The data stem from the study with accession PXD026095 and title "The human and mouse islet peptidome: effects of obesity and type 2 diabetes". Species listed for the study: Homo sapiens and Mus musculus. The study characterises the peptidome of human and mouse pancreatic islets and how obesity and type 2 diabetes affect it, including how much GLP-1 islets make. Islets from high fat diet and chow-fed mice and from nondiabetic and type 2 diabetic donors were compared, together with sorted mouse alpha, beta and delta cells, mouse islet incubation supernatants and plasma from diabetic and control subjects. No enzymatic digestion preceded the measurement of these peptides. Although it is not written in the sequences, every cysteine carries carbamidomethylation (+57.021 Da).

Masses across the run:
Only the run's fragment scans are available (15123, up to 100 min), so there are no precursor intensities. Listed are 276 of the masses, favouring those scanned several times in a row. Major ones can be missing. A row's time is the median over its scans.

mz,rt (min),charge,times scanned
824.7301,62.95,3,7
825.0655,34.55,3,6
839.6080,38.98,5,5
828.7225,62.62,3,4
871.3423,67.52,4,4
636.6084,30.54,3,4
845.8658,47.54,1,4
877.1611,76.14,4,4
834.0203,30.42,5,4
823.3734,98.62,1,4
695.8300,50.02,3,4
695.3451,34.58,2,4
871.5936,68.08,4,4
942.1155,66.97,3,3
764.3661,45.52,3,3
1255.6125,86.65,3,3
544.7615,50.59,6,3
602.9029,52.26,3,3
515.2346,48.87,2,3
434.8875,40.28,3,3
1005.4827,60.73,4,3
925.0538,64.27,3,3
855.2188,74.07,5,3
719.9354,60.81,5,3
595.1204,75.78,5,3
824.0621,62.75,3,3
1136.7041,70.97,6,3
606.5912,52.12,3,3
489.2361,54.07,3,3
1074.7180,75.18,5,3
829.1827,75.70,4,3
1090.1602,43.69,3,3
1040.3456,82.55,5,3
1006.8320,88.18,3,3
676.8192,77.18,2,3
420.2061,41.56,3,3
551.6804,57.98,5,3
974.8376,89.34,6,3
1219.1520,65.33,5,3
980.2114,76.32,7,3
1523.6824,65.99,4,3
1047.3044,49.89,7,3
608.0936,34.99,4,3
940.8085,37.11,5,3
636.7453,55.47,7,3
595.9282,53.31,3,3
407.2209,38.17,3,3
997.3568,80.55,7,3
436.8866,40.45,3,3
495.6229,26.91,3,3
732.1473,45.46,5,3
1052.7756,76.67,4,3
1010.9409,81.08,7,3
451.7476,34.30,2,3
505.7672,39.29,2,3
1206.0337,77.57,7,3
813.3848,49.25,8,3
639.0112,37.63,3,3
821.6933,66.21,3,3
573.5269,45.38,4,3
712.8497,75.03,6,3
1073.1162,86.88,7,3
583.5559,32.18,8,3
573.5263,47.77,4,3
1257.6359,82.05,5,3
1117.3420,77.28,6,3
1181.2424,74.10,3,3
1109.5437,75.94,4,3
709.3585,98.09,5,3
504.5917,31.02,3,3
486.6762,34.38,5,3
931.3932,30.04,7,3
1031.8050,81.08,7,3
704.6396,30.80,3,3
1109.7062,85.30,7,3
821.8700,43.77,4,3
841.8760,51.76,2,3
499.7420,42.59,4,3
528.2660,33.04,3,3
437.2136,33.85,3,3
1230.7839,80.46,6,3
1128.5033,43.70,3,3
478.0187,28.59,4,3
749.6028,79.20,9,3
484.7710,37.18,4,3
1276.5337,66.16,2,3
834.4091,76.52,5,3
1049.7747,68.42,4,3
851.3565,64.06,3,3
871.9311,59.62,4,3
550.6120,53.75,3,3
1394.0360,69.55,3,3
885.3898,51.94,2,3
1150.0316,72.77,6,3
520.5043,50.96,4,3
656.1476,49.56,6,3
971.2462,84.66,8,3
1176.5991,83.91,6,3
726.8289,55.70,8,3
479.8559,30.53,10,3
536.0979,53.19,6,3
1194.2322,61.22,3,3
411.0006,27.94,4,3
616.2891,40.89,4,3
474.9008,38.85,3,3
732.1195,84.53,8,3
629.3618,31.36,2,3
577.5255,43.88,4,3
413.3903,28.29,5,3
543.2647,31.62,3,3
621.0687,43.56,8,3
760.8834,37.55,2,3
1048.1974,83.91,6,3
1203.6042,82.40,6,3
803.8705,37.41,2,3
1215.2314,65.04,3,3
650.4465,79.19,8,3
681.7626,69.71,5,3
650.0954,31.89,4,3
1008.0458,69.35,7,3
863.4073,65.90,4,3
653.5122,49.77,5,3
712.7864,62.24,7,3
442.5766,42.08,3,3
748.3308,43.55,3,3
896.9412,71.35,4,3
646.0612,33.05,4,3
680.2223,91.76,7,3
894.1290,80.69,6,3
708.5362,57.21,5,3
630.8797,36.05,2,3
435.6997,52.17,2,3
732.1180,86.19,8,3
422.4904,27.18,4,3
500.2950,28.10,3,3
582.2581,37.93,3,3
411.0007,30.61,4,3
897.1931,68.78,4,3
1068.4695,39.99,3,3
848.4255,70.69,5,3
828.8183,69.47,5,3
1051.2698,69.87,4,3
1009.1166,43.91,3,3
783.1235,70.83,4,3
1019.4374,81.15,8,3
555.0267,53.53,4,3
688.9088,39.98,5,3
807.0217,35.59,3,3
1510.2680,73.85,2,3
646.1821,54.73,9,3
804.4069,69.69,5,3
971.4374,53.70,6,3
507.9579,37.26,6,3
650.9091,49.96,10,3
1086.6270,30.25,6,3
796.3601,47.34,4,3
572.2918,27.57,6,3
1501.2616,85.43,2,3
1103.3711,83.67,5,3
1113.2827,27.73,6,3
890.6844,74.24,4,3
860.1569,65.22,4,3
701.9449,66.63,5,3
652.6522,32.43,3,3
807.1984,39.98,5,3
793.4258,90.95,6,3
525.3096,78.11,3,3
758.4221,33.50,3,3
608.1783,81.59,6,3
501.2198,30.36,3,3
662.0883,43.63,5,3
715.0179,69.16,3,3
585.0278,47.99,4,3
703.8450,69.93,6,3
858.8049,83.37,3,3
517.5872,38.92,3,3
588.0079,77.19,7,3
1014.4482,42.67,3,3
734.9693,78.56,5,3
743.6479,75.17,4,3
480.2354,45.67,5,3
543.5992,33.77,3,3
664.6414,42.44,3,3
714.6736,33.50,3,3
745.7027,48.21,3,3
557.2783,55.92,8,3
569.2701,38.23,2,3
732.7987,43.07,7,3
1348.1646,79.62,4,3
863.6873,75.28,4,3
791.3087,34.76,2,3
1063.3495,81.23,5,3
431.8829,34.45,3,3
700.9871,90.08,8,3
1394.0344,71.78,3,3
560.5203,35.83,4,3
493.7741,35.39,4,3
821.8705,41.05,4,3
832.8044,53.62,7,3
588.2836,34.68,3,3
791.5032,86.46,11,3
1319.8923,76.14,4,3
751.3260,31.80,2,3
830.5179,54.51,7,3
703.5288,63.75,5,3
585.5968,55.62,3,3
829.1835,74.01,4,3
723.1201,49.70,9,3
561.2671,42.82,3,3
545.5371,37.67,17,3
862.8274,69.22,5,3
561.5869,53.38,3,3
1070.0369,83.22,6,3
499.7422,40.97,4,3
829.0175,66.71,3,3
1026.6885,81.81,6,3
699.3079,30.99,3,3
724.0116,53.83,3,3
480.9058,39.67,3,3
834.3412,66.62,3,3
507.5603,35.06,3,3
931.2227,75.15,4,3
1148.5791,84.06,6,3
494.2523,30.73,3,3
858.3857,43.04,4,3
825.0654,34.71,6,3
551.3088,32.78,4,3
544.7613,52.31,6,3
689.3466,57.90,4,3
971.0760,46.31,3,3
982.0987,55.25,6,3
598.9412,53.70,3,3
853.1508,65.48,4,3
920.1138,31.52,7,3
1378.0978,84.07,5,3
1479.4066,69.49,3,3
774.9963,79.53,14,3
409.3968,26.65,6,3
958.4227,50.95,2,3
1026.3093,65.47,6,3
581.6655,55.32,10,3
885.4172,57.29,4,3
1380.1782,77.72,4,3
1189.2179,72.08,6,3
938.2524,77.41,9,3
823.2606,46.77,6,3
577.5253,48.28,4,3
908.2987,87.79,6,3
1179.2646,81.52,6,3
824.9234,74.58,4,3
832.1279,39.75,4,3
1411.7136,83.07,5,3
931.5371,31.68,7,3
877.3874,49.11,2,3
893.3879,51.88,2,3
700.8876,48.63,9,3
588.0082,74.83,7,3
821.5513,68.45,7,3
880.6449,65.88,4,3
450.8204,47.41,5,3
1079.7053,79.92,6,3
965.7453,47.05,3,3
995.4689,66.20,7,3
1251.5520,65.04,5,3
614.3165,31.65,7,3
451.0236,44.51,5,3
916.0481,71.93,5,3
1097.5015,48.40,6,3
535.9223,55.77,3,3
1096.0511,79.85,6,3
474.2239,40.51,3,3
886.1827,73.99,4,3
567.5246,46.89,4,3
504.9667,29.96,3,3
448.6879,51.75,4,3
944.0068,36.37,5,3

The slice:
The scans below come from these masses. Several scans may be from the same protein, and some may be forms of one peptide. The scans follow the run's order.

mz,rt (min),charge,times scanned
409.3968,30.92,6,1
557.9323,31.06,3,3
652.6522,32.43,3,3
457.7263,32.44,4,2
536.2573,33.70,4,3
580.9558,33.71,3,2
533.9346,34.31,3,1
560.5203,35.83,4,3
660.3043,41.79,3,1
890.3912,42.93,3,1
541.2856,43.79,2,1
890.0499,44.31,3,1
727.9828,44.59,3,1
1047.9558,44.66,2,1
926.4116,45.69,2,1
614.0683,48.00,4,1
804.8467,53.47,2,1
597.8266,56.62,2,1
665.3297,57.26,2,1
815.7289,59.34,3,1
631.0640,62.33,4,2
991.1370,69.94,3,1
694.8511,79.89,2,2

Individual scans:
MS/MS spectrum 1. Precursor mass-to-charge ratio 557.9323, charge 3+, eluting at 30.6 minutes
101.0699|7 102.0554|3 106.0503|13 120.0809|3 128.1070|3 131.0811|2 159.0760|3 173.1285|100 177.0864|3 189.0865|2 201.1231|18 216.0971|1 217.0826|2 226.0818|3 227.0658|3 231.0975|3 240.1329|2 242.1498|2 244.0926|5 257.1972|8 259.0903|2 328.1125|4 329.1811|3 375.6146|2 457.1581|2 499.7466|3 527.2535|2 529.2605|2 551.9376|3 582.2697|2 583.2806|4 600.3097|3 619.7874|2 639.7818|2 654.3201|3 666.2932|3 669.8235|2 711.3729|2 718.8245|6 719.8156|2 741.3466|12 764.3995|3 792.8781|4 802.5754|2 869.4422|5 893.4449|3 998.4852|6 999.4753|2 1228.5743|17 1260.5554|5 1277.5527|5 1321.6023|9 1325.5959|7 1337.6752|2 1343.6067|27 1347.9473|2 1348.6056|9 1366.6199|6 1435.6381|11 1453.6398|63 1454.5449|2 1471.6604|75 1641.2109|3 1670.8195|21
Sequence: SLQDTEEKSRSFSAS, probability 99%
Protein: Pro-glucagon (GCG, P01275, Homo sapiens)
Annotation: 106.0503 y1 | 177.0864 y2 | 654.3201 y6 | 741.3466 y7 | 869.4422 y8 | 998.4852 y9 | 499.7466 y9++ | 1228.5743 y11 | 1343.6067 y12 | 1471.6604 y13 | 792.8781 y14++ | 201.1231 b2 | 329.1811 b3 | 159.0760 y2-H2O | 1325.5959 y12-H2O | 1453.6398 y13-H2O | 173.1285 a2 | 189.0865 DT-CO internal | 216.0971 QD-CO internal | 217.0826 DT internal | 231.0975 TE internal | 242.1498 LQ internal | 244.0926 QD internal | 259.0903 EE internal | 101.0699 Q immonium | 102.0554 E immonium | 120.0809 F immonium

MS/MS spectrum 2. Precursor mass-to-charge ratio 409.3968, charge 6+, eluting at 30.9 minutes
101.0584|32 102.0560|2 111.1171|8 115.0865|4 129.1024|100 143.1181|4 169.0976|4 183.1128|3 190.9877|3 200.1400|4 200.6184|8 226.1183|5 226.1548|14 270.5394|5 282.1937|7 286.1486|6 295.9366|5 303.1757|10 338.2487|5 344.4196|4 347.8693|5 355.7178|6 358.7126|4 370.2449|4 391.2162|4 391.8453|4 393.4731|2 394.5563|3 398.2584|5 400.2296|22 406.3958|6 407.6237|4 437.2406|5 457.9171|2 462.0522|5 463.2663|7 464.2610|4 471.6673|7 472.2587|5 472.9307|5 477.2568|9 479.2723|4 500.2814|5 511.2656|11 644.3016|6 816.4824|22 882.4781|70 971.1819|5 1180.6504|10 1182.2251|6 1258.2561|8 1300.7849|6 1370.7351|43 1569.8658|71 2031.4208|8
Sequence: PKRKAEGDAKGDKAKVKDEPQR, probability 90%
Protein: Non-histone chromosomal protein HMG-17 (HMGN2, P05204, Homo sapiens)
Annotation: 303.1757 y2 | 400.2296 y3 | 200.6184 y3++ | 644.3016 y5 | 500.2814 y8++ | 1370.7351 y12 | 1569.8658 y14 | 226.1548 b2 | 355.7178 b6++ | 882.4781 b8 | 477.2568 b9++ | 286.1486 y2-NH3 | 511.2656 y4-H2O | 282.1937 b5-H2O++ | 406.3958 precursor-H2O^6 | 200.1400 KA internal | 226.1183 PQ internal | 102.0560 E immonium

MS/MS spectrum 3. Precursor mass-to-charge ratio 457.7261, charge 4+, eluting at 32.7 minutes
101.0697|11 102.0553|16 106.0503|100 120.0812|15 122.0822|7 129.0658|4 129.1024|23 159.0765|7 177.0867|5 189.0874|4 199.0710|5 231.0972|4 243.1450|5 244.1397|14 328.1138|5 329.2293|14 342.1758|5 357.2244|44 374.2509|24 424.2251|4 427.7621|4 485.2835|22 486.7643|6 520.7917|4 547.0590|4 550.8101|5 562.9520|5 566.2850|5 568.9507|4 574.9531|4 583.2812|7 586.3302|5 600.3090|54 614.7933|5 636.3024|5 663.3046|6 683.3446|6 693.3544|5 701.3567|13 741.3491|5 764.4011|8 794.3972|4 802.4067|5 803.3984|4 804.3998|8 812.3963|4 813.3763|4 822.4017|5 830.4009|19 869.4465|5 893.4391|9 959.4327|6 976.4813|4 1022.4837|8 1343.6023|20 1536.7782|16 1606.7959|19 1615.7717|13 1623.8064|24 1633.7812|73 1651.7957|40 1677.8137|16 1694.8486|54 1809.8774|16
Against scan 1, this peptide measures about 156.10 Da heavier. Shared peaks include that scan's y1, y2, y7, y8 and y12. Moved by the same mass: scan 1's b2 to 357.2244 (b3 here), b3 to 485.2835 (b4 here).
Sequence: RSLQDTEEKSRSFSAS, probability 99%
Protein: Pro-glucagon (GCG, P01275, Homo sapiens)
Annotation: 106.0503 y1 | 177.0867 y2 | 741.3491 y7 | 869.4465 y8 | 614.7933 y11++ | 1343.6023 y12 | 244.1397 b2 | 357.2244 b3 | 485.2835 b4 | 243.1450 b4++ | 600.3090 b5 | 701.3567 b6 | 830.4009 b7 | 959.4327 b8 | 1651.7957 b14 | 574.9531 b15+++ | 159.0765 y2-H2O | 636.3024 y6-H2O | 663.3046 y12-H2O++ | 583.2812 b5-NH3 | 683.3446 b6-H2O | 342.1758 b6-H2O++ | 812.3963 b7-H2O | 813.3763 b7-NH3 | 1633.7812 b14-H2O | 329.2293 a3 | 802.4067 a7 | 1623.8064 a14 | 231.0972 TE internal | 101.0697 Q immonium | 102.0553 E immonium | 120.0812 F immonium

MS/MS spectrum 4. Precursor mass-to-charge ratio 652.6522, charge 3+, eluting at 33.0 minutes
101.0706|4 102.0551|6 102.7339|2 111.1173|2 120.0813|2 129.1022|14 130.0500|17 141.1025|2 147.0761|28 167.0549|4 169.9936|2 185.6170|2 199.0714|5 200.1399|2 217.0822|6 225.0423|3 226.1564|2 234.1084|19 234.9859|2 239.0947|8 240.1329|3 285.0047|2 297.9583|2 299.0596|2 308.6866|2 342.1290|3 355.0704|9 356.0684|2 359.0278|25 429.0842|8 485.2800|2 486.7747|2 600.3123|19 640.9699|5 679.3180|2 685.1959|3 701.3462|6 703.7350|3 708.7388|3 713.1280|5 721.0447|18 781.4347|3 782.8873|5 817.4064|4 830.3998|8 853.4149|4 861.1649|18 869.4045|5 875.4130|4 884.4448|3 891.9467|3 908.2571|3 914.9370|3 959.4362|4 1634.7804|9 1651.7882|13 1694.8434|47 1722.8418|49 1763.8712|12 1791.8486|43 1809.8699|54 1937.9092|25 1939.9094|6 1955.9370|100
Against scan 3, the neutral mass is about 128.06 Da heavier. The peaks in common include that scan's b4, b5, b6, b7, b8 and b14. Shifted by that mass: that scan's y1 to 234.1084 (y2 here), y7 to 869.4045 (y8 here).
Sequence: RSLQDTEEKSRSFSASQ, probability 99%
Protein: Pro-glucagon (GCG, P01275, Homo sapiens)
Annotation: 147.0761 y1 | 234.1084 y2 | 869.4045 y8 | 485.2800 b4 | 600.3123 b5 | 701.3462 b6 | 830.3998 b7 | 959.4362 b8 | 782.8873 b13++ | 1651.7882 b14 | 1722.8418 b15 | 1809.8699 b16 | 130.0500 y1-NH3 | 217.0822 y2-NH3 | 1634.7804 b14-NH3 | 817.4064 b14-H2O++ | 853.4149 b15-NH3++ | 1791.8486 b16-H2O | 1694.8434 a15 | 1955.9370 precursor | 101.0706 Q immonium | 102.0551 E immonium | 120.0813 F immonium

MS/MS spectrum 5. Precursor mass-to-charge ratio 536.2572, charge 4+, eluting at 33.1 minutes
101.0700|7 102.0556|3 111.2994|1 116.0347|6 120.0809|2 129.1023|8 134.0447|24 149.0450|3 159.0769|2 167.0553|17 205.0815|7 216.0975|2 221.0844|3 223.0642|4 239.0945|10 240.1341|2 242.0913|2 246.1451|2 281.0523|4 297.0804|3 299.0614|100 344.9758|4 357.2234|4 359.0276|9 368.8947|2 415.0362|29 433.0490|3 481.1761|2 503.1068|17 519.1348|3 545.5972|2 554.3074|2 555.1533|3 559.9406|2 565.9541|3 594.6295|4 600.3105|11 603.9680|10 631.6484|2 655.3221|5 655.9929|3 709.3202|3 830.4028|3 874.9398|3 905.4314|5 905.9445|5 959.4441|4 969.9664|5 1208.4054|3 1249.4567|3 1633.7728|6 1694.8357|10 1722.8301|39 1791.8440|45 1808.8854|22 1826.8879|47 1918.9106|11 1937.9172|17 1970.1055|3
Relative to scan 4, this peptide measures about 186.06 Da heavier. Recurring here: scan 4's b5, b7, b8 and b15.
Sequence: RSLQDTEEKSRSFSASQAD, probability 90%
Protein: Pro-glucagon (GCG, P01275, Homo sapiens)
Annotation: 134.0447 y1 | 205.0815 y2 | 357.2234 b3 | 600.3105 b5 | 830.4028 b7 | 959.4441 b8 | 1722.8301 b15 | 905.4314 b16++ | 603.9680 b16+++ | 1937.9172 b17 | 116.0347 y1-H2O | 1633.7728 b14-H2O | 1791.8440 b16-H2O | 1694.8357 a15 | 101.0700 Q immonium | 102.0556 E immonium | 120.0809 F immonium

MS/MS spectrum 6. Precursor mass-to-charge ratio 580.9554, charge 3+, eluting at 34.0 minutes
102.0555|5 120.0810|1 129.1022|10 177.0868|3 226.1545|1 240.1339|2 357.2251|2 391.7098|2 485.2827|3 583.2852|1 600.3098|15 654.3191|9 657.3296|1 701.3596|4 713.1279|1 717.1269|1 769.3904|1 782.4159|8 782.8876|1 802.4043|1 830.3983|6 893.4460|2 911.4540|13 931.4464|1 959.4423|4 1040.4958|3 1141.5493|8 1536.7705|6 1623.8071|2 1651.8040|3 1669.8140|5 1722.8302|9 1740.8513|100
Against scan 3, this peptide measures about 87.03 Da lighter. Shared peaks include scan 3's b3, b4, b5, b6, b7, b8 and b14. Shifted by that mass: that scan's y7 to 654.3191 (y6 here), y8 to 782.4159 (y7 here).
Sequence: RSLQDTEEKSRSFSA, probability 99%
Protein: Pro-glucagon (GCG, P01275, Homo sapiens)
Annotation: 177.0868 y2 | 654.3191 y6 | 782.4159 y7 | 391.7098 y7++ | 911.4540 y8 | 1040.4958 y9 | 1141.5493 y10 | 357.2251 b3 | 485.2827 b4 | 600.3098 b5 | 701.3596 b6 | 830.3983 b7 | 959.4423 b8 | 782.8876 b13++ | 1651.8040 b14 | 893.4460 y8-H2O | 583.2852 b5-NH3 | 657.3296 b11-NH3++ | 802.4043 a7 | 931.4464 a8 | 1623.8071 a14 | 1740.8513 precursor | 102.0555 E immonium | 120.0810 F immonium

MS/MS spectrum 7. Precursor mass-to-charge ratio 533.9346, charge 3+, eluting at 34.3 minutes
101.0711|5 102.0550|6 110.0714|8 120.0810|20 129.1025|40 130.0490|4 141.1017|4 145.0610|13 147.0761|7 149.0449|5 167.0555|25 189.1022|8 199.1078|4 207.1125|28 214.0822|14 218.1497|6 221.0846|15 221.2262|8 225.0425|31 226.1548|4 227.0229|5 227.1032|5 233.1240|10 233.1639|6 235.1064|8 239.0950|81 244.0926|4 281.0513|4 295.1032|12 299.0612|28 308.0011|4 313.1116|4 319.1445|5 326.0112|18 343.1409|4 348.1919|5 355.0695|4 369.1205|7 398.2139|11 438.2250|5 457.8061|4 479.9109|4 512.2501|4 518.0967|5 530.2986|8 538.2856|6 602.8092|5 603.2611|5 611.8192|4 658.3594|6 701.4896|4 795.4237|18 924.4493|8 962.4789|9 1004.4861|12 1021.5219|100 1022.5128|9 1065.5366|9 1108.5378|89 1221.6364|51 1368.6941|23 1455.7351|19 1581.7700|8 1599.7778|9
Sequence: GSSFLSPEHQRVQQ, probability 99%
Protein: Appetite-regulating hormone (GHRL, Q9UBU3, Homo sapiens)
Annotation: 147.0761 y1 | 530.2986 y4 | 658.3594 y5 | 795.4237 y6 | 398.2139 y6++ | 924.4493 y7 | 1021.5219 y8 | 1108.5378 y9 | 1221.6364 y10 | 1368.6941 y11 | 1455.7351 y12 | 145.0610 b2 | 130.0490 y1-NH3 | 1004.4861 y8-NH3 | 602.8092 y10-NH3++ | 214.0822 b3-H2O | 1599.7778 precursor | 199.1078 PE-CO internal | 207.1125 SF-CO internal | 227.1032 PE internal | 235.1064 SF internal | 348.1919 SFL internal | 101.0711 Q immonium | 102.0550 E immonium | 110.0714 H immonium | 120.0810 F immonium

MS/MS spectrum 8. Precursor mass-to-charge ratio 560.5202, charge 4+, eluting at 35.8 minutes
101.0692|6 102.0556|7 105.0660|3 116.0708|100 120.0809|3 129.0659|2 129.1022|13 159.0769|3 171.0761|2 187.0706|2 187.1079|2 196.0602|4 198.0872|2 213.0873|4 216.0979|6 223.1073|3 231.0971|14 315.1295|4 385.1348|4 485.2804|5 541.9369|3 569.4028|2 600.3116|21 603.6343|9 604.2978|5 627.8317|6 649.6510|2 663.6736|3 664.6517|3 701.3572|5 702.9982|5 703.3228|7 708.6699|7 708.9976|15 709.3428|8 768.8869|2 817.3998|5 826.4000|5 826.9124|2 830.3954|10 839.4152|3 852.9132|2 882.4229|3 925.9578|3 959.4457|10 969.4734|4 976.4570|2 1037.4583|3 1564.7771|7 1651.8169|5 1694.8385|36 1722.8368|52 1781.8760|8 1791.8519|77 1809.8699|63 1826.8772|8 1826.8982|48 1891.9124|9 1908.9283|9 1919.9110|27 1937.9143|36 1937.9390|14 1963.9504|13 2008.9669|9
Compared with scan 5, this peptide measures about 97.05 Da heavier. Recurring here: scan 5's b5, b7, b8, b15 and b17. Shifted by that mass: that scan's y1 to 231.0971 (y2 here).
Sequence: RSLQDTEEKSRSFSASQADP, probability 99%
Protein: Pro-glucagon (GCG, P01275, Homo sapiens)
Annotation: 116.0708 y1 | 231.0971 y2 | 485.2804 b4 | 600.3116 b5 | 701.3572 b6 | 830.3954 b7 | 959.4457 b8 | 709.3428 b12++ | 1564.7771 b13 | 1651.8169 b14 | 826.4000 b14++ | 1722.8368 b15 | 1809.8699 b16 | 1937.9390 b17 | 969.4734 b17++ | 2008.9669 b18 | 708.6699 b19+++ | 213.0873 y2-H2O | 817.3998 b14-H2O++ | 852.9132 b15-H2O++ | 1791.8519 b16-H2O | 1919.9110 b17-H2O | 1694.8385 a15 | 1781.8760 a16 | 159.0769 SA internal | 187.0706 AD internal | 198.0872 SQ-H2O internal | 216.0979 SQ internal | 315.1295 QAD internal | 102.0556 E immonium | 120.0809 F immonium

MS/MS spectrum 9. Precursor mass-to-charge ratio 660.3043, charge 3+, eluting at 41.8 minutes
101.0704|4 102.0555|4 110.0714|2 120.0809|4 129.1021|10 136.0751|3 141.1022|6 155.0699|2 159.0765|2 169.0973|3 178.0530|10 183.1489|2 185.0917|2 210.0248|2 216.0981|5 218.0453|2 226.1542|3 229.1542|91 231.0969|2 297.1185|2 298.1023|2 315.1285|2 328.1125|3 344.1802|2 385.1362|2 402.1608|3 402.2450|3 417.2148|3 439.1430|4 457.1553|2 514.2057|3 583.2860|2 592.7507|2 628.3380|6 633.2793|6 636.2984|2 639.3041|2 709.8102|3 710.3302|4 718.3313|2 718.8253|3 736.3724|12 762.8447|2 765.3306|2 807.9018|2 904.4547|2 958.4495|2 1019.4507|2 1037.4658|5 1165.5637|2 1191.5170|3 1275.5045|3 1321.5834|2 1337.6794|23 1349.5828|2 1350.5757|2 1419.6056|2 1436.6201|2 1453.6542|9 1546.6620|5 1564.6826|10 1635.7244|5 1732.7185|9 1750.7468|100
Sequence: (-17.03)-QDTEEKSRSFSASQADPL, probability 90%
Protein: Pro-glucagon (GCG, P01275, Homo sapiens)
Annotation: 229.1542 y2 | 344.1802 y3 | 328.1125 b3 | 457.1553 b4 | 1191.5170 b10 | 1349.5828 b12 | 1436.6201 b13 | 1564.6826 b14 | 1635.7244 b15 | 1750.7468 b16 | 439.1430 b4-H2O | 1419.6056 b13-NH3 | 709.8102 b13-H2O++ | 1546.6620 b14-H2O | 159.0765 SA internal | 216.0981 SQ internal | 231.0969 TE internal | 315.1285 QAD internal | 402.1608 SQAD internal | 101.0704 Q immonium | 102.0555 E immonium | 120.0809 F immonium | 1350.5757 b12 isotope

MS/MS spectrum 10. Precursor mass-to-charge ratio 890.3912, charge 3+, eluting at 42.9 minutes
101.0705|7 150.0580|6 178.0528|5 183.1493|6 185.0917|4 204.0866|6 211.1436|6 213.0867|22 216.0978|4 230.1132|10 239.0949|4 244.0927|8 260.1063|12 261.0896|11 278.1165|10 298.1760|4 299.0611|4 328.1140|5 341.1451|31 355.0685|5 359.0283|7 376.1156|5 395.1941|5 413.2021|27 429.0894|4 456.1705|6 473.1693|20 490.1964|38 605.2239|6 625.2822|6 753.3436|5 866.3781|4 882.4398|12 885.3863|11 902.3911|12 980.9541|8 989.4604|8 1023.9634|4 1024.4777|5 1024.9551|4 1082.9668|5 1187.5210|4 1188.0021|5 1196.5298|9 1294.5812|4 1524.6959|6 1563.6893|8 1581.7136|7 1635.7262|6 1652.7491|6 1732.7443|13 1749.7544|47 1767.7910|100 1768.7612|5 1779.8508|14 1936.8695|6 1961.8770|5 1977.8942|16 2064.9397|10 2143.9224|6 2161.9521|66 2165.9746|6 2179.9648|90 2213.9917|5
Sequence: QDTEEKSRSFSASQADPLSDPDQM, probability 90%
Protein: Pro-glucagon (GCG, P01275, Homo sapiens)
Annotation: 150.0580 y1 | 278.1165 y2 | 490.1964 y4 | 605.2239 y5 | 902.3911 y8 | 244.0927 b2 | 1581.7136 b14 | 1652.7491 b15 | 1767.7910 b16 | 989.4604 b18++ | 2064.9397 b19 | 2179.9648 b20 | 1196.5298 b22++ | 260.1063 y2-H2O | 261.0896 y2-NH3 | 376.1156 y3-NH3 | 473.1693 y4-NH3 | 328.1140 b3-NH3 | 456.1705 b4-H2O | 1563.6893 b14-H2O | 1635.7262 b15-NH3 | 1749.7544 b16-H2O | 980.9541 b18-NH3++ | 1023.9634 b19-H2O++ | 2161.9521 b20-H2O | 1187.5210 b22-H2O++ | 101.0705 a1 | 216.0978 a2 | 183.1493 PL-CO internal | 185.0917 DP-CO internal | 211.1436 PL internal | 213.0867 DP internal | 298.1760 PLS internal | 341.1451 PDQ internal | 413.2021 DPLS internal | 625.2822 PLSDPD internal

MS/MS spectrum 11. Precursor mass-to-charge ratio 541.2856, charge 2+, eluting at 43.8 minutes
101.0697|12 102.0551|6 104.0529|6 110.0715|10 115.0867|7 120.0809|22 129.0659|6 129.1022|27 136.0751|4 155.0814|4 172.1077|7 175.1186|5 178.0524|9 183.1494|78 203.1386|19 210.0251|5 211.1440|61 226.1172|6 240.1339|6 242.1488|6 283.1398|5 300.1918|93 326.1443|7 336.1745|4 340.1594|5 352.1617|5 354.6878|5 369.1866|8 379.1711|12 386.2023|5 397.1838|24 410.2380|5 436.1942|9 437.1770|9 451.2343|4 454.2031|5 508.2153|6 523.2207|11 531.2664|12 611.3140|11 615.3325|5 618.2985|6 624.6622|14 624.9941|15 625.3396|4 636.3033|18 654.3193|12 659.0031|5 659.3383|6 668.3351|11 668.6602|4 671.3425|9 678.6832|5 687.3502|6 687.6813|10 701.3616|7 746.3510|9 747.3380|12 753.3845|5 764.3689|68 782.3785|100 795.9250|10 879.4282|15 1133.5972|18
Sequence: GGGPGAGSLQPLA, probability 99%
Protein: Insulin (INS, P01308, Homo sapiens)
Annotation: 203.1386 y2 | 300.1918 y3 | 326.1443 b5 | 397.1838 b6 | 454.2031 b7 | 654.3193 b9 | 782.3785 b10 | 879.4282 b11 | 410.2380 y4-H2O | 379.1711 b6-H2O | 436.1942 b7-H2O | 523.2207 b8-H2O | 636.3033 b9-H2O | 764.3689 b10-H2O | 369.1866 a6 | 129.0659 GA internal | 155.0814 GP internal | 183.1494 PL-CO internal | 211.1440 PL internal | 226.1172 QP internal | 242.1488 LQ internal | 283.1398 GPGA internal | 386.2023 GSLQ internal | 101.0697 Q immonium

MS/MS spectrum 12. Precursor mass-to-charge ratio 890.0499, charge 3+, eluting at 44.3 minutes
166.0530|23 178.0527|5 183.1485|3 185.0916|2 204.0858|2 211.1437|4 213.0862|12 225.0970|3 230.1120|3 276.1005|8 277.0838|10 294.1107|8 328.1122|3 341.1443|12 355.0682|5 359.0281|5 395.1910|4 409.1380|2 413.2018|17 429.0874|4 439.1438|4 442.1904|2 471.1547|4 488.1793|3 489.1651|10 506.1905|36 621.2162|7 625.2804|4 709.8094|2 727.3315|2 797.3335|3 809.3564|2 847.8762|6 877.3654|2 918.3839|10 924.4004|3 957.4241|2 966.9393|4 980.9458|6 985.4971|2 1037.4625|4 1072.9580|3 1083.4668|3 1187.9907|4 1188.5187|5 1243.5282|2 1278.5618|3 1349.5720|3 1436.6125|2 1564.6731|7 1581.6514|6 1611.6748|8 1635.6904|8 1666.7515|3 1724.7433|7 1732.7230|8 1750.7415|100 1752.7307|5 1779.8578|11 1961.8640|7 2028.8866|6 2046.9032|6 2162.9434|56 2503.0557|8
Compared with scan 9, the neutral mass is about 689.24 Da heavier. Shared peaks include scan 9's b3, b13, b14 and b16. Moved by the same mass: scan 9's y2 to 918.3839 (y8 here).
Sequence: (-17.03)-QDTEEKSRSFSASQADPLSDPDQM(+15.99), probability 99%
Protein: Pro-glucagon (GCG, P01275, Homo sapiens)
Annotation: 166.0530 y1 | 294.1107 y2 | 409.1380 y3 | 506.1905 y4 | 621.2162 y5 | 918.3839 y8 | 328.1122 b3 | 957.4241 b8 | 1278.5618 b11 | 1436.6125 b13 | 1564.6731 b14 | 1750.7415 b16 | 924.4004 b17++ | 980.9458 b18++ | 2162.9434 b20 | 2503.0557 b23 | 230.1120 y2-CH4SO | 276.1005 y2-H2O | 277.0838 y2-NH3 | 442.1904 y4-CH4SO | 488.1793 y4-H2O | 489.1651 y4-NH3 | 439.1438 b4-H2O | 709.8094 b13-H2O++ | 809.3564 b15-H2O++ | 1732.7230 b16-H2O | 1072.9580 b20-H2O++ | 1243.5282 b23-NH3++ | 183.1485 PL-CO internal | 185.0916 DP-CO internal | 211.1437 PL internal | 213.0862 DP internal | 341.1443 PDQ internal | 413.2018 DPLS internal | 625.2804 PLSDPD internal

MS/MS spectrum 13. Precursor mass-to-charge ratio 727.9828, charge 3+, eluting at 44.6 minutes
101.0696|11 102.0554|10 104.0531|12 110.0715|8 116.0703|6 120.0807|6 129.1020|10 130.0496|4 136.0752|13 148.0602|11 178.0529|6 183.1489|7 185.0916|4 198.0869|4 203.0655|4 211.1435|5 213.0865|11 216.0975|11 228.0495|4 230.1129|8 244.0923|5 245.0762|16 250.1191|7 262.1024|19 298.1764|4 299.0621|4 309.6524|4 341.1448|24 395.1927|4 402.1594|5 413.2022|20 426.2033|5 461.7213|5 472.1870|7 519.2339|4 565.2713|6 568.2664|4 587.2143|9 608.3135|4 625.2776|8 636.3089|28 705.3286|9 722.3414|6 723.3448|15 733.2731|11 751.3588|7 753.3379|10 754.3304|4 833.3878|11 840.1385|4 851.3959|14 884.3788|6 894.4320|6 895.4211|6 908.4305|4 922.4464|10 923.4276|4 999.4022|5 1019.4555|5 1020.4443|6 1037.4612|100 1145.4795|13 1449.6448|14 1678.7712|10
Sequence: SRSFSASQADPLSDPDQMNE, probability 90%
Protein: Pro-glucagon (GCG, P01275, Homo sapiens)
Annotation: 148.0602 y1 | 262.1024 y2 | 733.2731 y6 | 1145.4795 y10 | 565.2713 b5 | 636.3089 b6 | 723.3448 b7 | 851.3959 b8 | 426.2033 b8++ | 461.7213 b9++ | 1037.4612 b10 | 519.2339 b10++ | 1449.6448 b14 | 130.0496 y1-H2O | 244.0923 y2-H2O | 245.0762 y2-NH3 | 309.6524 b6-H2O++ | 705.3286 b7-H2O | 833.3878 b8-H2O | 1019.4555 b10-H2O | 1020.4443 b10-NH3 | 608.3135 a6 | 183.1489 PL-CO internal | 185.0916 DP-CO internal | 198.0869 SQ-H2O internal | 203.0655 SD internal | 211.1435 PL internal | 213.0865 DP internal | 216.0975 SQ internal | 298.1764 PLS internal | 341.1448 PDQ internal | 402.1594 SQAD internal | 413.2022 DPLS internal | 472.1870 PDQM internal | 625.2776 PLSDPD internal | 101.0696 Q immonium | 102.0554 E immonium | 104.0531 M immonium | 120.0807 F immonium

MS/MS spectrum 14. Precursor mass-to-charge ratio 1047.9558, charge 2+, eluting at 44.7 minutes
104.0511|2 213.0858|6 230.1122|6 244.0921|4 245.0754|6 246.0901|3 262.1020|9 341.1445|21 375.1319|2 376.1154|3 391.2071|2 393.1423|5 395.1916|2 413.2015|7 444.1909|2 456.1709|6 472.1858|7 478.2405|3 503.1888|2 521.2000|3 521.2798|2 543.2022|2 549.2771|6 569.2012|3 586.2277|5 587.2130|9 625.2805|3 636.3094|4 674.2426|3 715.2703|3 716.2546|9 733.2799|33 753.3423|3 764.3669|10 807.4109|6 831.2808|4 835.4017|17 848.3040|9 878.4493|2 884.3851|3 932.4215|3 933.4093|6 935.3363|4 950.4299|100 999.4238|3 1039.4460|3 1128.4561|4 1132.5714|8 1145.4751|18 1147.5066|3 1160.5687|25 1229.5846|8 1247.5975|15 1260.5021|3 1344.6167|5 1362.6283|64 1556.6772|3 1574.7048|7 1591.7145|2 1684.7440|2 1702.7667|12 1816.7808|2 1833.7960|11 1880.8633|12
Compared with scan 13, this peptide measures about 87.03 Da lighter. Shared peaks include scan 13's y2, y6 and y10. Moved by the same mass: that scan's b5 to 478.2405 (b4 here), b6 to 549.2771 (b5 here), b7 to 636.3094 (b6 here), b8 to 764.3669 (b7 here), b10 to 950.4299 (b9 here).
Sequence: RSFSASQADPLSDPDQMNE, probability 99%
Protein: Pro-glucagon (GCG, P01275, Homo sapiens)
Annotation: 262.1020 y2 | 393.1423 y3 | 521.2000 y4 | 733.2799 y6 | 848.3040 y7 | 935.3363 y8 | 1145.4751 y10 | 1260.5021 y11 | 391.2071 b3 | 478.2405 b4 | 549.2771 b5 | 636.3094 b6 | 764.3669 b7 | 835.4017 b8 | 950.4299 b9 | 1160.5687 b11 | 1247.5975 b12 | 1362.6283 b13 | 1574.7048 b15 | 1702.7667 b16 | 1833.7960 b17 | 244.0921 y2-H2O | 245.0754 y2-NH3 | 375.1319 y3-H2O | 376.1154 y3-NH3 | 503.1888 y4-H2O | 715.2703 y6-H2O | 716.2546 y6-NH3 | 831.2808 y7-NH3 | 1128.4561 y10-NH3 | 932.4215 b9-H2O | 933.4093 b9-NH3 | 1229.5846 b12-H2O | 1344.6167 b13-H2O | 1556.6772 b15-H2O | 1684.7440 b16-H2O | 1816.7808 b17-NH3 | 521.2798 a5 | 807.4109 a8 | 1132.5714 a11 | 1039.4460 precursor-NH3++ | 213.0858 DP internal | 246.0901 MN internal | 341.1445 PDQ internal | 413.2015 DPLS internal | 456.1709 DPDQ internal | 472.1858 PDQM internal | 586.2277 PDQMN internal | 625.2805 PLSDPD internal | 104.0511 M immonium

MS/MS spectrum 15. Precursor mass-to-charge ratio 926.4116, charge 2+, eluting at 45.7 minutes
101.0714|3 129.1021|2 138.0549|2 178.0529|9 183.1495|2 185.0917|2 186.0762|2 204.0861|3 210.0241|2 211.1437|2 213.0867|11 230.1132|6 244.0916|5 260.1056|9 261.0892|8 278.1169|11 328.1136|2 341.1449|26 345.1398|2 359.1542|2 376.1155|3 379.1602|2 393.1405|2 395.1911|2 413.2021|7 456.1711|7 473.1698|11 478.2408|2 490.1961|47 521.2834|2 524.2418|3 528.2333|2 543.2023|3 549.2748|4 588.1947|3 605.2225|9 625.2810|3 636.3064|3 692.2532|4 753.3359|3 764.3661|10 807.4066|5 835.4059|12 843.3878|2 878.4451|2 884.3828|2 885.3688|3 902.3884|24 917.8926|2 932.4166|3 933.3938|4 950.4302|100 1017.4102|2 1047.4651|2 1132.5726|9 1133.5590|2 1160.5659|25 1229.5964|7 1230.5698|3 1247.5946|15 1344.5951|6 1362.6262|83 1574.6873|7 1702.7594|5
Against scan 14, the neutral mass is about 243.09 Da lighter. The peaks in common include scan 14's b7, b8, b9, b11, b12, b13, b15 and b16. Moved by the same mass: that scan's y4 to 278.1169 (y2 here), y6 to 490.1961 (y4 here), y7 to 605.2225 (y5 here), y8 to 692.2532 (y6 here), y10 to 902.3884 (y8 here).
Sequence: RSFSASQADPLSDPDQM, probability 99%
Protein: Pro-glucagon (GCG, P01275, Homo sapiens)
Annotation: 278.1169 y2 | 393.1405 y3 | 490.1961 y4 | 605.2225 y5 | 692.2532 y6 | 902.3884 y8 | 1017.4102 y9 | 478.2408 b4 | 549.2748 b5 | 636.3064 b6 | 764.3661 b7 | 835.4059 b8 | 950.4302 b9 | 524.2418 b10++ | 1160.5659 b11 | 1247.5946 b12 | 1362.6262 b13 | 1574.6873 b15 | 1702.7594 b16 | 260.1056 y2-H2O | 261.0892 y2-NH3 | 376.1155 y3-NH3 | 473.1698 y4-NH3 | 588.1947 y5-NH3 | 884.3828 y8-H2O | 885.3688 y8-NH3 | 932.4166 b9-H2O | 933.3938 b9-NH3 | 1229.5964 b12-H2O | 1230.5698 b12-NH3 | 1344.5951 b13-H2O | 521.2834 a5 | 807.4066 a8 | 1132.5726 a11 | 917.8926 precursor-NH3++ | 183.1495 PL-CO internal | 185.0917 DP-CO internal | 211.1437 PL internal | 213.0867 DP internal | 244.0916 DQ internal | 328.1136 DPD internal | 341.1449 PDQ internal | 413.2021 DPLS internal | 456.1711 DPDQ internal | 625.2810 PLSDPD internal | 101.0714 Q immonium

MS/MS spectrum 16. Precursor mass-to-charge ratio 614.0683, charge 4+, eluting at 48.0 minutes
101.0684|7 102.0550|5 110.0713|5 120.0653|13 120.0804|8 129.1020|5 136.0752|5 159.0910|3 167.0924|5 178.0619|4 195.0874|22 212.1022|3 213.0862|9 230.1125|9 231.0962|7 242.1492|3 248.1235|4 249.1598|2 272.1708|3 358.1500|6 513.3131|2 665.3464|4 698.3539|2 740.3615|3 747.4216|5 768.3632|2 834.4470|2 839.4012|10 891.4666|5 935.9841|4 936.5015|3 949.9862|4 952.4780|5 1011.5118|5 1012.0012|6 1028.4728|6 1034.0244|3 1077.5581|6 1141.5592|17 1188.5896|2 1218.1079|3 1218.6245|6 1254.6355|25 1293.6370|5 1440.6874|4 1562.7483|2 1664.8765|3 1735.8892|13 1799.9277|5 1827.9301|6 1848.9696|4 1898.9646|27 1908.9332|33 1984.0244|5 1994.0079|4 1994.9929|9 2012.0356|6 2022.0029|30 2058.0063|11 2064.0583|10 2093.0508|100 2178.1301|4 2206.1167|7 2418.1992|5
Sequence: GHYGVQRTELLPGDRDNLAIQT, probability 90%
Protein: Insulin-like growth factor-binding protein 7 (IGFBP7, Q16270, Homo sapiens)
Annotation: 120.0653 y1 | 248.1235 y2 | 195.0874 b2 | 358.1500 b3 | 1028.4728 b9 | 1141.5592 b10 | 1254.6355 b11 | 1908.9332 b17 | 2022.0029 b18 | 1011.5118 b18++ | 2093.0508 b19 | 698.3539 b19+++ | 2206.1167 b20 | 102.0550 y1-H2O | 230.1125 y2-H2O | 231.0962 y2-NH3 | 167.0924 a2 | 1994.0079 a18 | 2178.1301 a20 | 242.1492 IQ internal | 110.0713 H immonium | 136.0752 Y immonium

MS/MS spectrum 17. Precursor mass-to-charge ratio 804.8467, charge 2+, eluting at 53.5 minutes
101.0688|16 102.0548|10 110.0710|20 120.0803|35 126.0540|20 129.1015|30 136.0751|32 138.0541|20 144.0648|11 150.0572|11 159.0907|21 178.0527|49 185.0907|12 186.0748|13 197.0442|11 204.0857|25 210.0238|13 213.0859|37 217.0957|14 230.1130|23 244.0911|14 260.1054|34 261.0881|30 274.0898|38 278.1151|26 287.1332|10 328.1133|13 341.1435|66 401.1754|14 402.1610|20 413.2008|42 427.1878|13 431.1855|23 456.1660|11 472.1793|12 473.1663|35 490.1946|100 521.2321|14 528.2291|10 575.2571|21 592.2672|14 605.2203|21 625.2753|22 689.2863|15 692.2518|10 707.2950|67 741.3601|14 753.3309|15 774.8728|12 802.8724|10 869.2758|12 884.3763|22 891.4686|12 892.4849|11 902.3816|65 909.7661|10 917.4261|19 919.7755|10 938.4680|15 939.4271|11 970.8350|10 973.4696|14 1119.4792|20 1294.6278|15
Compared with scan 15, this peptide measures about 243.13 Da lighter. Recurring here: that scan's y2, y4, y5, y6 and y8. Shifted by that mass: that scan's b7 to 521.2321 (b5 here), b8 to 592.2672 (b6 here), b9 to 707.2950 (b7 here), b11 to 917.4261 (b9 here), b13 to 1119.4792 (b11 here).
Sequence: FSASQADPLSDPDQM, probability 99%
Protein: Pro-glucagon (GCG, P01275, Homo sapiens)
Annotation: 150.0572 y1 | 278.1151 y2 | 490.1946 y4 | 605.2203 y5 | 692.2518 y6 | 902.3816 y8 | 521.2321 b5 | 592.2672 b6 | 707.2950 b7 | 917.4261 b9 | 1119.4792 b11 | 260.1054 y2-H2O | 261.0881 y2-NH3 | 472.1793 y4-H2O | 473.1663 y4-NH3 | 884.3763 y8-H2O | 217.0957 b2-H2O | 689.2863 b7-H2O | 287.1332 ASQ internal | 328.1133 DPD internal | 341.1435 PDQ internal | 402.1610 SQAD internal | 413.2008 DPLS internal | 456.1660 DPDQ internal | 625.2753 PLSDPD internal | 101.0688 Q immonium | 120.0803 F immonium

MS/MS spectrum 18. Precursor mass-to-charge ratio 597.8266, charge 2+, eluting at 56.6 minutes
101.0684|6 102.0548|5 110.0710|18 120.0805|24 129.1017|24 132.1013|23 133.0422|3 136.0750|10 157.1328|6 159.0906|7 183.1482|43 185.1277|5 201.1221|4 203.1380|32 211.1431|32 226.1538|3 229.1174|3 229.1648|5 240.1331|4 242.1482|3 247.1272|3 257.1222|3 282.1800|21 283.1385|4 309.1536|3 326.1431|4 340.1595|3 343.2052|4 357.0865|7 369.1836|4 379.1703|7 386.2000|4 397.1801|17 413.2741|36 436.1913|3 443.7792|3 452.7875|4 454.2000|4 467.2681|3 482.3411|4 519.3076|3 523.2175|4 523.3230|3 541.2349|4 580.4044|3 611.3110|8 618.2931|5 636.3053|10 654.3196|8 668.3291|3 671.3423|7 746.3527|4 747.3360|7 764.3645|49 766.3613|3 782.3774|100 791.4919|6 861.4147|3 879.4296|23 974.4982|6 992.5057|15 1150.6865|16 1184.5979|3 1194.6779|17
Against scan 11, the neutral mass is about 113.08 Da heavier. Recurring here: scan 11's b5, b6, b7, b9, b10 and b11. Shifted by that mass: scan 11's y3 to 413.2741 (y4 here).
Sequence: GGGPGAGSLQPLAL, probability 99%
Protein: Insulin (INS, P01308, Homo sapiens)
Annotation: 132.1013 y1 | 203.1380 y2 | 413.2741 y4 | 326.1431 b5 | 397.1801 b6 | 454.2000 b7 | 541.2349 b8 | 654.3196 b9 | 782.3774 b10 | 879.4296 b11 | 992.5057 b12 | 185.1277 y2-H2O | 379.1703 b6-H2O | 436.1913 b7-H2O | 523.2175 b8-H2O | 636.3053 b9-H2O | 764.3645 b10-H2O | 861.4147 b11-H2O | 974.4982 b12-H2O | 369.1836 a6 | 183.1482 PL-CO internal | 201.1221 SL internal | 211.1431 PL internal | 242.1482 LQ internal | 282.1800 PLA internal | 283.1385 GPGA internal | 386.2000 GSLQ internal

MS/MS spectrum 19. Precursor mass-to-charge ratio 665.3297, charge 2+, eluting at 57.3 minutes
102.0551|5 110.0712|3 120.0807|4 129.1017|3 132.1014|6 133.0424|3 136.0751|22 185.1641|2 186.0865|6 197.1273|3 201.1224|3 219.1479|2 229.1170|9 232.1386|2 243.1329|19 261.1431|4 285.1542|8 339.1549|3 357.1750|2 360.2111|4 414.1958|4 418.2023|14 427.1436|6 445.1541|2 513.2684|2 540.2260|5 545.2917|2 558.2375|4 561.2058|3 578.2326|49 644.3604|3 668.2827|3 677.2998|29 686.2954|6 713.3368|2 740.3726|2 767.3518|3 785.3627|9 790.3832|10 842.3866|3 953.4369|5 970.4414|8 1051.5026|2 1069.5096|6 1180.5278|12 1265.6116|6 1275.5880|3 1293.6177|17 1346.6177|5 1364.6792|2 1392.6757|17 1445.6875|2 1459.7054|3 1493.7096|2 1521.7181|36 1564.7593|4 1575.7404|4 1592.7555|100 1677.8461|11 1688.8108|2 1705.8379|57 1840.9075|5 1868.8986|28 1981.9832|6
Sequence: EAEDLQVGQVEL, probability 99%
Protein: Insulin (INS, P01308, Homo sapiens)
Annotation: 132.1014 y1 | 261.1431 y2 | 360.2111 y3 | 545.2917 y5 | 644.3604 y6 | 445.1541 b4 | 558.2375 b5 | 686.2954 b6 | 785.3627 b7 | 842.3866 b8 | 970.4414 b9 | 1069.5096 b10 | 243.1329 y2-H2O | 427.1436 b4-H2O | 540.2260 b5-H2O | 668.2827 b6-H2O | 767.3518 b7-H2O | 1051.5026 b10-H2O | 102.0551 a1

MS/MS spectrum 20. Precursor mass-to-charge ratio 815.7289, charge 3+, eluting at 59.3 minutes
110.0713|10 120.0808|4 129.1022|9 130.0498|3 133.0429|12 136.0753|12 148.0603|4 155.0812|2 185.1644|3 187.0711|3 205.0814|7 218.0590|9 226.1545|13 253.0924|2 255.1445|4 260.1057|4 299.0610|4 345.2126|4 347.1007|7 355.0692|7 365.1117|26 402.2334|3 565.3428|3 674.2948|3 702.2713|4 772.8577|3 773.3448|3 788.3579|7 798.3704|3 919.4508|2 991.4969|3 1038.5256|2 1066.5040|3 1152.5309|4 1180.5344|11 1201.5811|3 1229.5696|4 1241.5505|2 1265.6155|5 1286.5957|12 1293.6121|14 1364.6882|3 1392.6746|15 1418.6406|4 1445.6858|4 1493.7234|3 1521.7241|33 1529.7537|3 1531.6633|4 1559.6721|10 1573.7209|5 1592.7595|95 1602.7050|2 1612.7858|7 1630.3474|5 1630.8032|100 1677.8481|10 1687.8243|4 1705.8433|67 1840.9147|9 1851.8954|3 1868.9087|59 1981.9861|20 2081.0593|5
Sequence: FVNQHLCGSHLVEALYLVCGE, probability 99%
Protein: Insulin (INS, P01308, Homo sapiens) (or a close relative)
Annotation: 148.0603 y1 | 205.0814 y2 | 365.1117 y3 | 1180.5344 b10 | 1293.6121 b11 | 1392.6746 b12 | 1521.7241 b13 | 1592.7595 b14 | 1705.8433 b15 | 1868.9087 b16 | 1981.9861 b17 | 991.4969 b17++ | 2081.0593 b18 | 130.0498 y1-H2O | 187.0711 y2-H2O | 347.1007 y3-H2O | 1687.8243 b15-H2O | 1851.8954 b16-NH3 | 1152.5309 a10 | 1265.6155 a11 | 1364.6882 a12 | 1493.7234 a13 | 1677.8481 a15 | 1840.9147 a16 | 218.0590 CG internal | 260.1057 VC internal | 110.0713 H immonium | 120.0808 F immonium | 133.0429 C(cam) immonium | 136.0753 Y immonium

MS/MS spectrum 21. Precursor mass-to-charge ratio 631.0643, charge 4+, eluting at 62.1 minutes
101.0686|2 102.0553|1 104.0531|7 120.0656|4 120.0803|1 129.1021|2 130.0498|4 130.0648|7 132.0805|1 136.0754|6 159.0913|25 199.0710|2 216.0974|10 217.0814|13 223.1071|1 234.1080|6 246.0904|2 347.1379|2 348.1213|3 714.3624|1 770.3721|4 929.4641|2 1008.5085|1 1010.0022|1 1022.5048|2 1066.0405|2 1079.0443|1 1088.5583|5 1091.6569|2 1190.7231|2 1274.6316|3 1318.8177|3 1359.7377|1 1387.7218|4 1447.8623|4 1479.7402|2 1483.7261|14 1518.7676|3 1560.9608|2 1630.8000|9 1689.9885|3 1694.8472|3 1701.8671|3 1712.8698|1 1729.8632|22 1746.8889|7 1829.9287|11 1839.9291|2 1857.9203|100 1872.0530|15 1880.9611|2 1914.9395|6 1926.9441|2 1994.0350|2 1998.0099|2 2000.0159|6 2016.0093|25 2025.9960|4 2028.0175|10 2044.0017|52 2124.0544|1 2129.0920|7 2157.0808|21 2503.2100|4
Sequence: YSKYLDSRRAQDFVQWLMNT, probability 90%
Protein: Pro-glucagon (GCG, P01275, Homo sapiens)
Annotation: 120.0656 y1 | 234.1080 y2 | 770.3721 b6 | 1483.7261 b12 | 1630.8000 b13 | 1729.8632 b14 | 1857.9203 b15 | 929.4641 b15++ | 2044.0017 b16 | 1022.5048 b16++ | 2157.0808 b17 | 1079.0443 b17++ | 102.0553 y1-H2O | 216.0974 y2-H2O | 217.0814 y2-NH3 | 347.1379 y3-H2O | 348.1213 y3-NH3 | 2025.9960 b16-H2O | 223.1071 a2 | 1701.8671 a14 | 1829.9287 a15 | 2016.0093 a16 | 2129.0920 a17 | 246.0904 MN internal | 104.0531 M immonium | 120.0803 F immonium | 136.0754 Y immonium | 159.0913 W immonium

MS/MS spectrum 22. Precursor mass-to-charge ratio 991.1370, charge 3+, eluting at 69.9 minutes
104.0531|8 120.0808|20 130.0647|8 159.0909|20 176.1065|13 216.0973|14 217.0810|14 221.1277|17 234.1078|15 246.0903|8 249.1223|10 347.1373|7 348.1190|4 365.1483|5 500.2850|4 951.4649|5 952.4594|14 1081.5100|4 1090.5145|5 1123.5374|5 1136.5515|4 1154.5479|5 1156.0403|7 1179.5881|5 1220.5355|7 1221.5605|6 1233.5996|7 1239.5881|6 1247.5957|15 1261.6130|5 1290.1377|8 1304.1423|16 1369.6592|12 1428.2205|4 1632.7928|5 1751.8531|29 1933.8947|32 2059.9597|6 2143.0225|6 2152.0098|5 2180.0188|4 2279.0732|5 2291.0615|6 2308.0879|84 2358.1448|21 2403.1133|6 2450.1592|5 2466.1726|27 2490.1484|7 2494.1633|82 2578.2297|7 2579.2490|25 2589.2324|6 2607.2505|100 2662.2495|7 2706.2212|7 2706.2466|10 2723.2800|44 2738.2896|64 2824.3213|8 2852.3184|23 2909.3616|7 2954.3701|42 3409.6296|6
Against scan 21, the neutral mass is about 450.16 Da heavier. Shared peaks include that scan's y2. Shifted by that mass, divided by the ion's charge: that scan's b6 to 1220.5355 (b10 here), b12 to 1933.8947 (b16 here), b14 to 2180.0188 (b18 here), b15 to 2308.0879 (b19 here), b15++ to 1154.5479 (b19++ here).
Sequence: FTSDYSKYLDSRRAQDFVQWLMNT, probability 99%
Protein: Pro-glucagon (GCG, P01275, Homo sapiens)
Annotation: 234.1078 y2 | 365.1483 y3 | 1751.8531 y14 | 2143.0225 y17 | 2358.1448 y19 | 1179.5881 y19++ | 2723.2800 y22 | 2824.3213 y23 | 249.1223 b2 | 1220.5355 b10 | 1933.8947 b16 | 2180.0188 b18 | 1090.5145 b18++ | 2308.0879 b19 | 1154.5479 b19++ | 2494.1633 b20 | 1247.5957 b20++ | 2607.2505 b21 | 1304.1423 b21++ | 2738.2896 b22 | 1369.6592 b22++ | 2852.3184 b23 | 216.0973 y2-H2O | 217.0810 y2-NH3 | 347.1373 y3-H2O | 348.1190 y3-NH3 | 2706.2466 y22-NH3 | 1081.5100 b18-H2O++ | 2291.0615 b19-NH3 | 2589.2324 b21-H2O | 221.1277 a2 | 2466.1726 a20 | 2579.2490 a21 | 246.0903 MN internal | 104.0531 M immonium | 120.0808 F immonium | 159.0909 W immonium

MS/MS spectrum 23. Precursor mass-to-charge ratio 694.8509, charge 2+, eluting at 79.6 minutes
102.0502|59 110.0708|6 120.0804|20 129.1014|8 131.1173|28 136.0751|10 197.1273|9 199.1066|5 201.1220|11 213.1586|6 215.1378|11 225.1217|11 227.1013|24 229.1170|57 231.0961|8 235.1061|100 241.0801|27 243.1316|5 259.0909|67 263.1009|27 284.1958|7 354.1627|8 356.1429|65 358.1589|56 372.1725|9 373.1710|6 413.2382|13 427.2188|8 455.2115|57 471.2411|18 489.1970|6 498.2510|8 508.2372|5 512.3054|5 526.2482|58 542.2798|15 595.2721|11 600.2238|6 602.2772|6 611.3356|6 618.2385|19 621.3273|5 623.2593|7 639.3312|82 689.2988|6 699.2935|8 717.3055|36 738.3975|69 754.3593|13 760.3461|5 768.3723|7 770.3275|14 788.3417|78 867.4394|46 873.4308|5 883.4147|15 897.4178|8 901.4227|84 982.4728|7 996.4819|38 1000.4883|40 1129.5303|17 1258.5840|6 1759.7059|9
Sequence: DFPEEVAIVEEL-(-0.98), probability 99%
Protein: Pro-glucagon (GCG, P01275, Homo sapiens)
Annotation: 131.1173 y1 | 263.1009 b2 | 489.1970 b4 | 618.2385 b5 | 717.3055 b6 | 788.3417 b7 | 901.4227 b8 | 1000.4883 b9 | 1129.5303 b10 | 1258.5840 b11 | 600.2238 b5-H2O | 699.2935 b6-H2O | 770.3275 b7-H2O | 883.4147 b8-H2O | 982.4728 b9-H2O | 235.1061 a2 | 760.3461 a7 | 873.4308 a8 | 284.1958 VAI internal | 356.1429 PEE internal | 358.1589 EEV internal | 413.2382 EVAI internal | 455.2115 PEEV internal | 471.2411 IVEE internal | 526.2482 PEEVA internal | 639.3312 PEEVAI internal | 120.0804 F immonium

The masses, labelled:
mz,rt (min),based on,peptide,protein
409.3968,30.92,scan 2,PKRKAEGDAKGDKAKVKDEPQR,HMGN2
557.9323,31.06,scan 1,SLQDTEEKSRSFSAS,GCG
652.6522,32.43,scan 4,RSLQDTEEKSRSFSASQ,GCG
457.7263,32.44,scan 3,RSLQDTEEKSRSFSAS,GCG
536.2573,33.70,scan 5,RSLQDTEEKSRSFSASQAD,GCG
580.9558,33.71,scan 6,RSLQDTEEKSRSFSA,GCG
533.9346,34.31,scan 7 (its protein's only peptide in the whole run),GSSFLSPEHQRVQQ,GHRL (rests on one peptide)
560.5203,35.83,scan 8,RSLQDTEEKSRSFSASQADP,GCG
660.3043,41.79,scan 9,(-17.03)-QDTEEKSRSFSASQADPL,GCG
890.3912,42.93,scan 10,QDTEEKSRSFSASQADPLSDPDQM,GCG
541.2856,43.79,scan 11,GGGPGAGSLQPLA,INS
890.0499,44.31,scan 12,(-17.03)-QDTEEKSRSFSASQADPLSDPDQM(+15.99),GCG
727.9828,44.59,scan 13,SRSFSASQADPLSDPDQMNE,GCG
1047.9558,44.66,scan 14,RSFSASQADPLSDPDQMNE,GCG
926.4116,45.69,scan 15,RSFSASQADPLSDPDQM,GCG
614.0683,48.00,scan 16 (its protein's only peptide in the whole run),GHYGVQRTELLPGDRDNLAIQT,IGFBP7 (rests on one peptide)
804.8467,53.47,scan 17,FSASQADPLSDPDQM,GCG
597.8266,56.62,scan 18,GGGPGAGSLQPLAL,INS
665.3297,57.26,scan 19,EAEDLQVGQVEL,INS
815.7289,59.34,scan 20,FVNQHLCGSHLVEALYLVCGE,INS (or a close relative)
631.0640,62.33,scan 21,YSKYLDSRRAQDFVQWLMNT,GCG
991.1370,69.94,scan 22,FTSDYSKYLDSRRAQDFVQWLMNT,GCG
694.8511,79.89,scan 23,DFPEEVAIVEEL-(-0.98),GCG

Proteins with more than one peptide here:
- Scans 1, 3, 4, 5, 6, 8, 9, 10, 12, 13, 14, 15, 17, 21, 22 and 23: 15 peptides of Pro-glucagon (GCG, P01275, Homo sapiens). These scans cover residues 21-49, 58-81 and 131-142 of its 180 residues.
- Scans 11, 18, 19 and 20: 4 peptides of Insulin (INS, P01308, Homo sapiens). These scans cover residues 25-45 and 57-82 of its 110 residues. 1 of the peptides could also come from a close relative.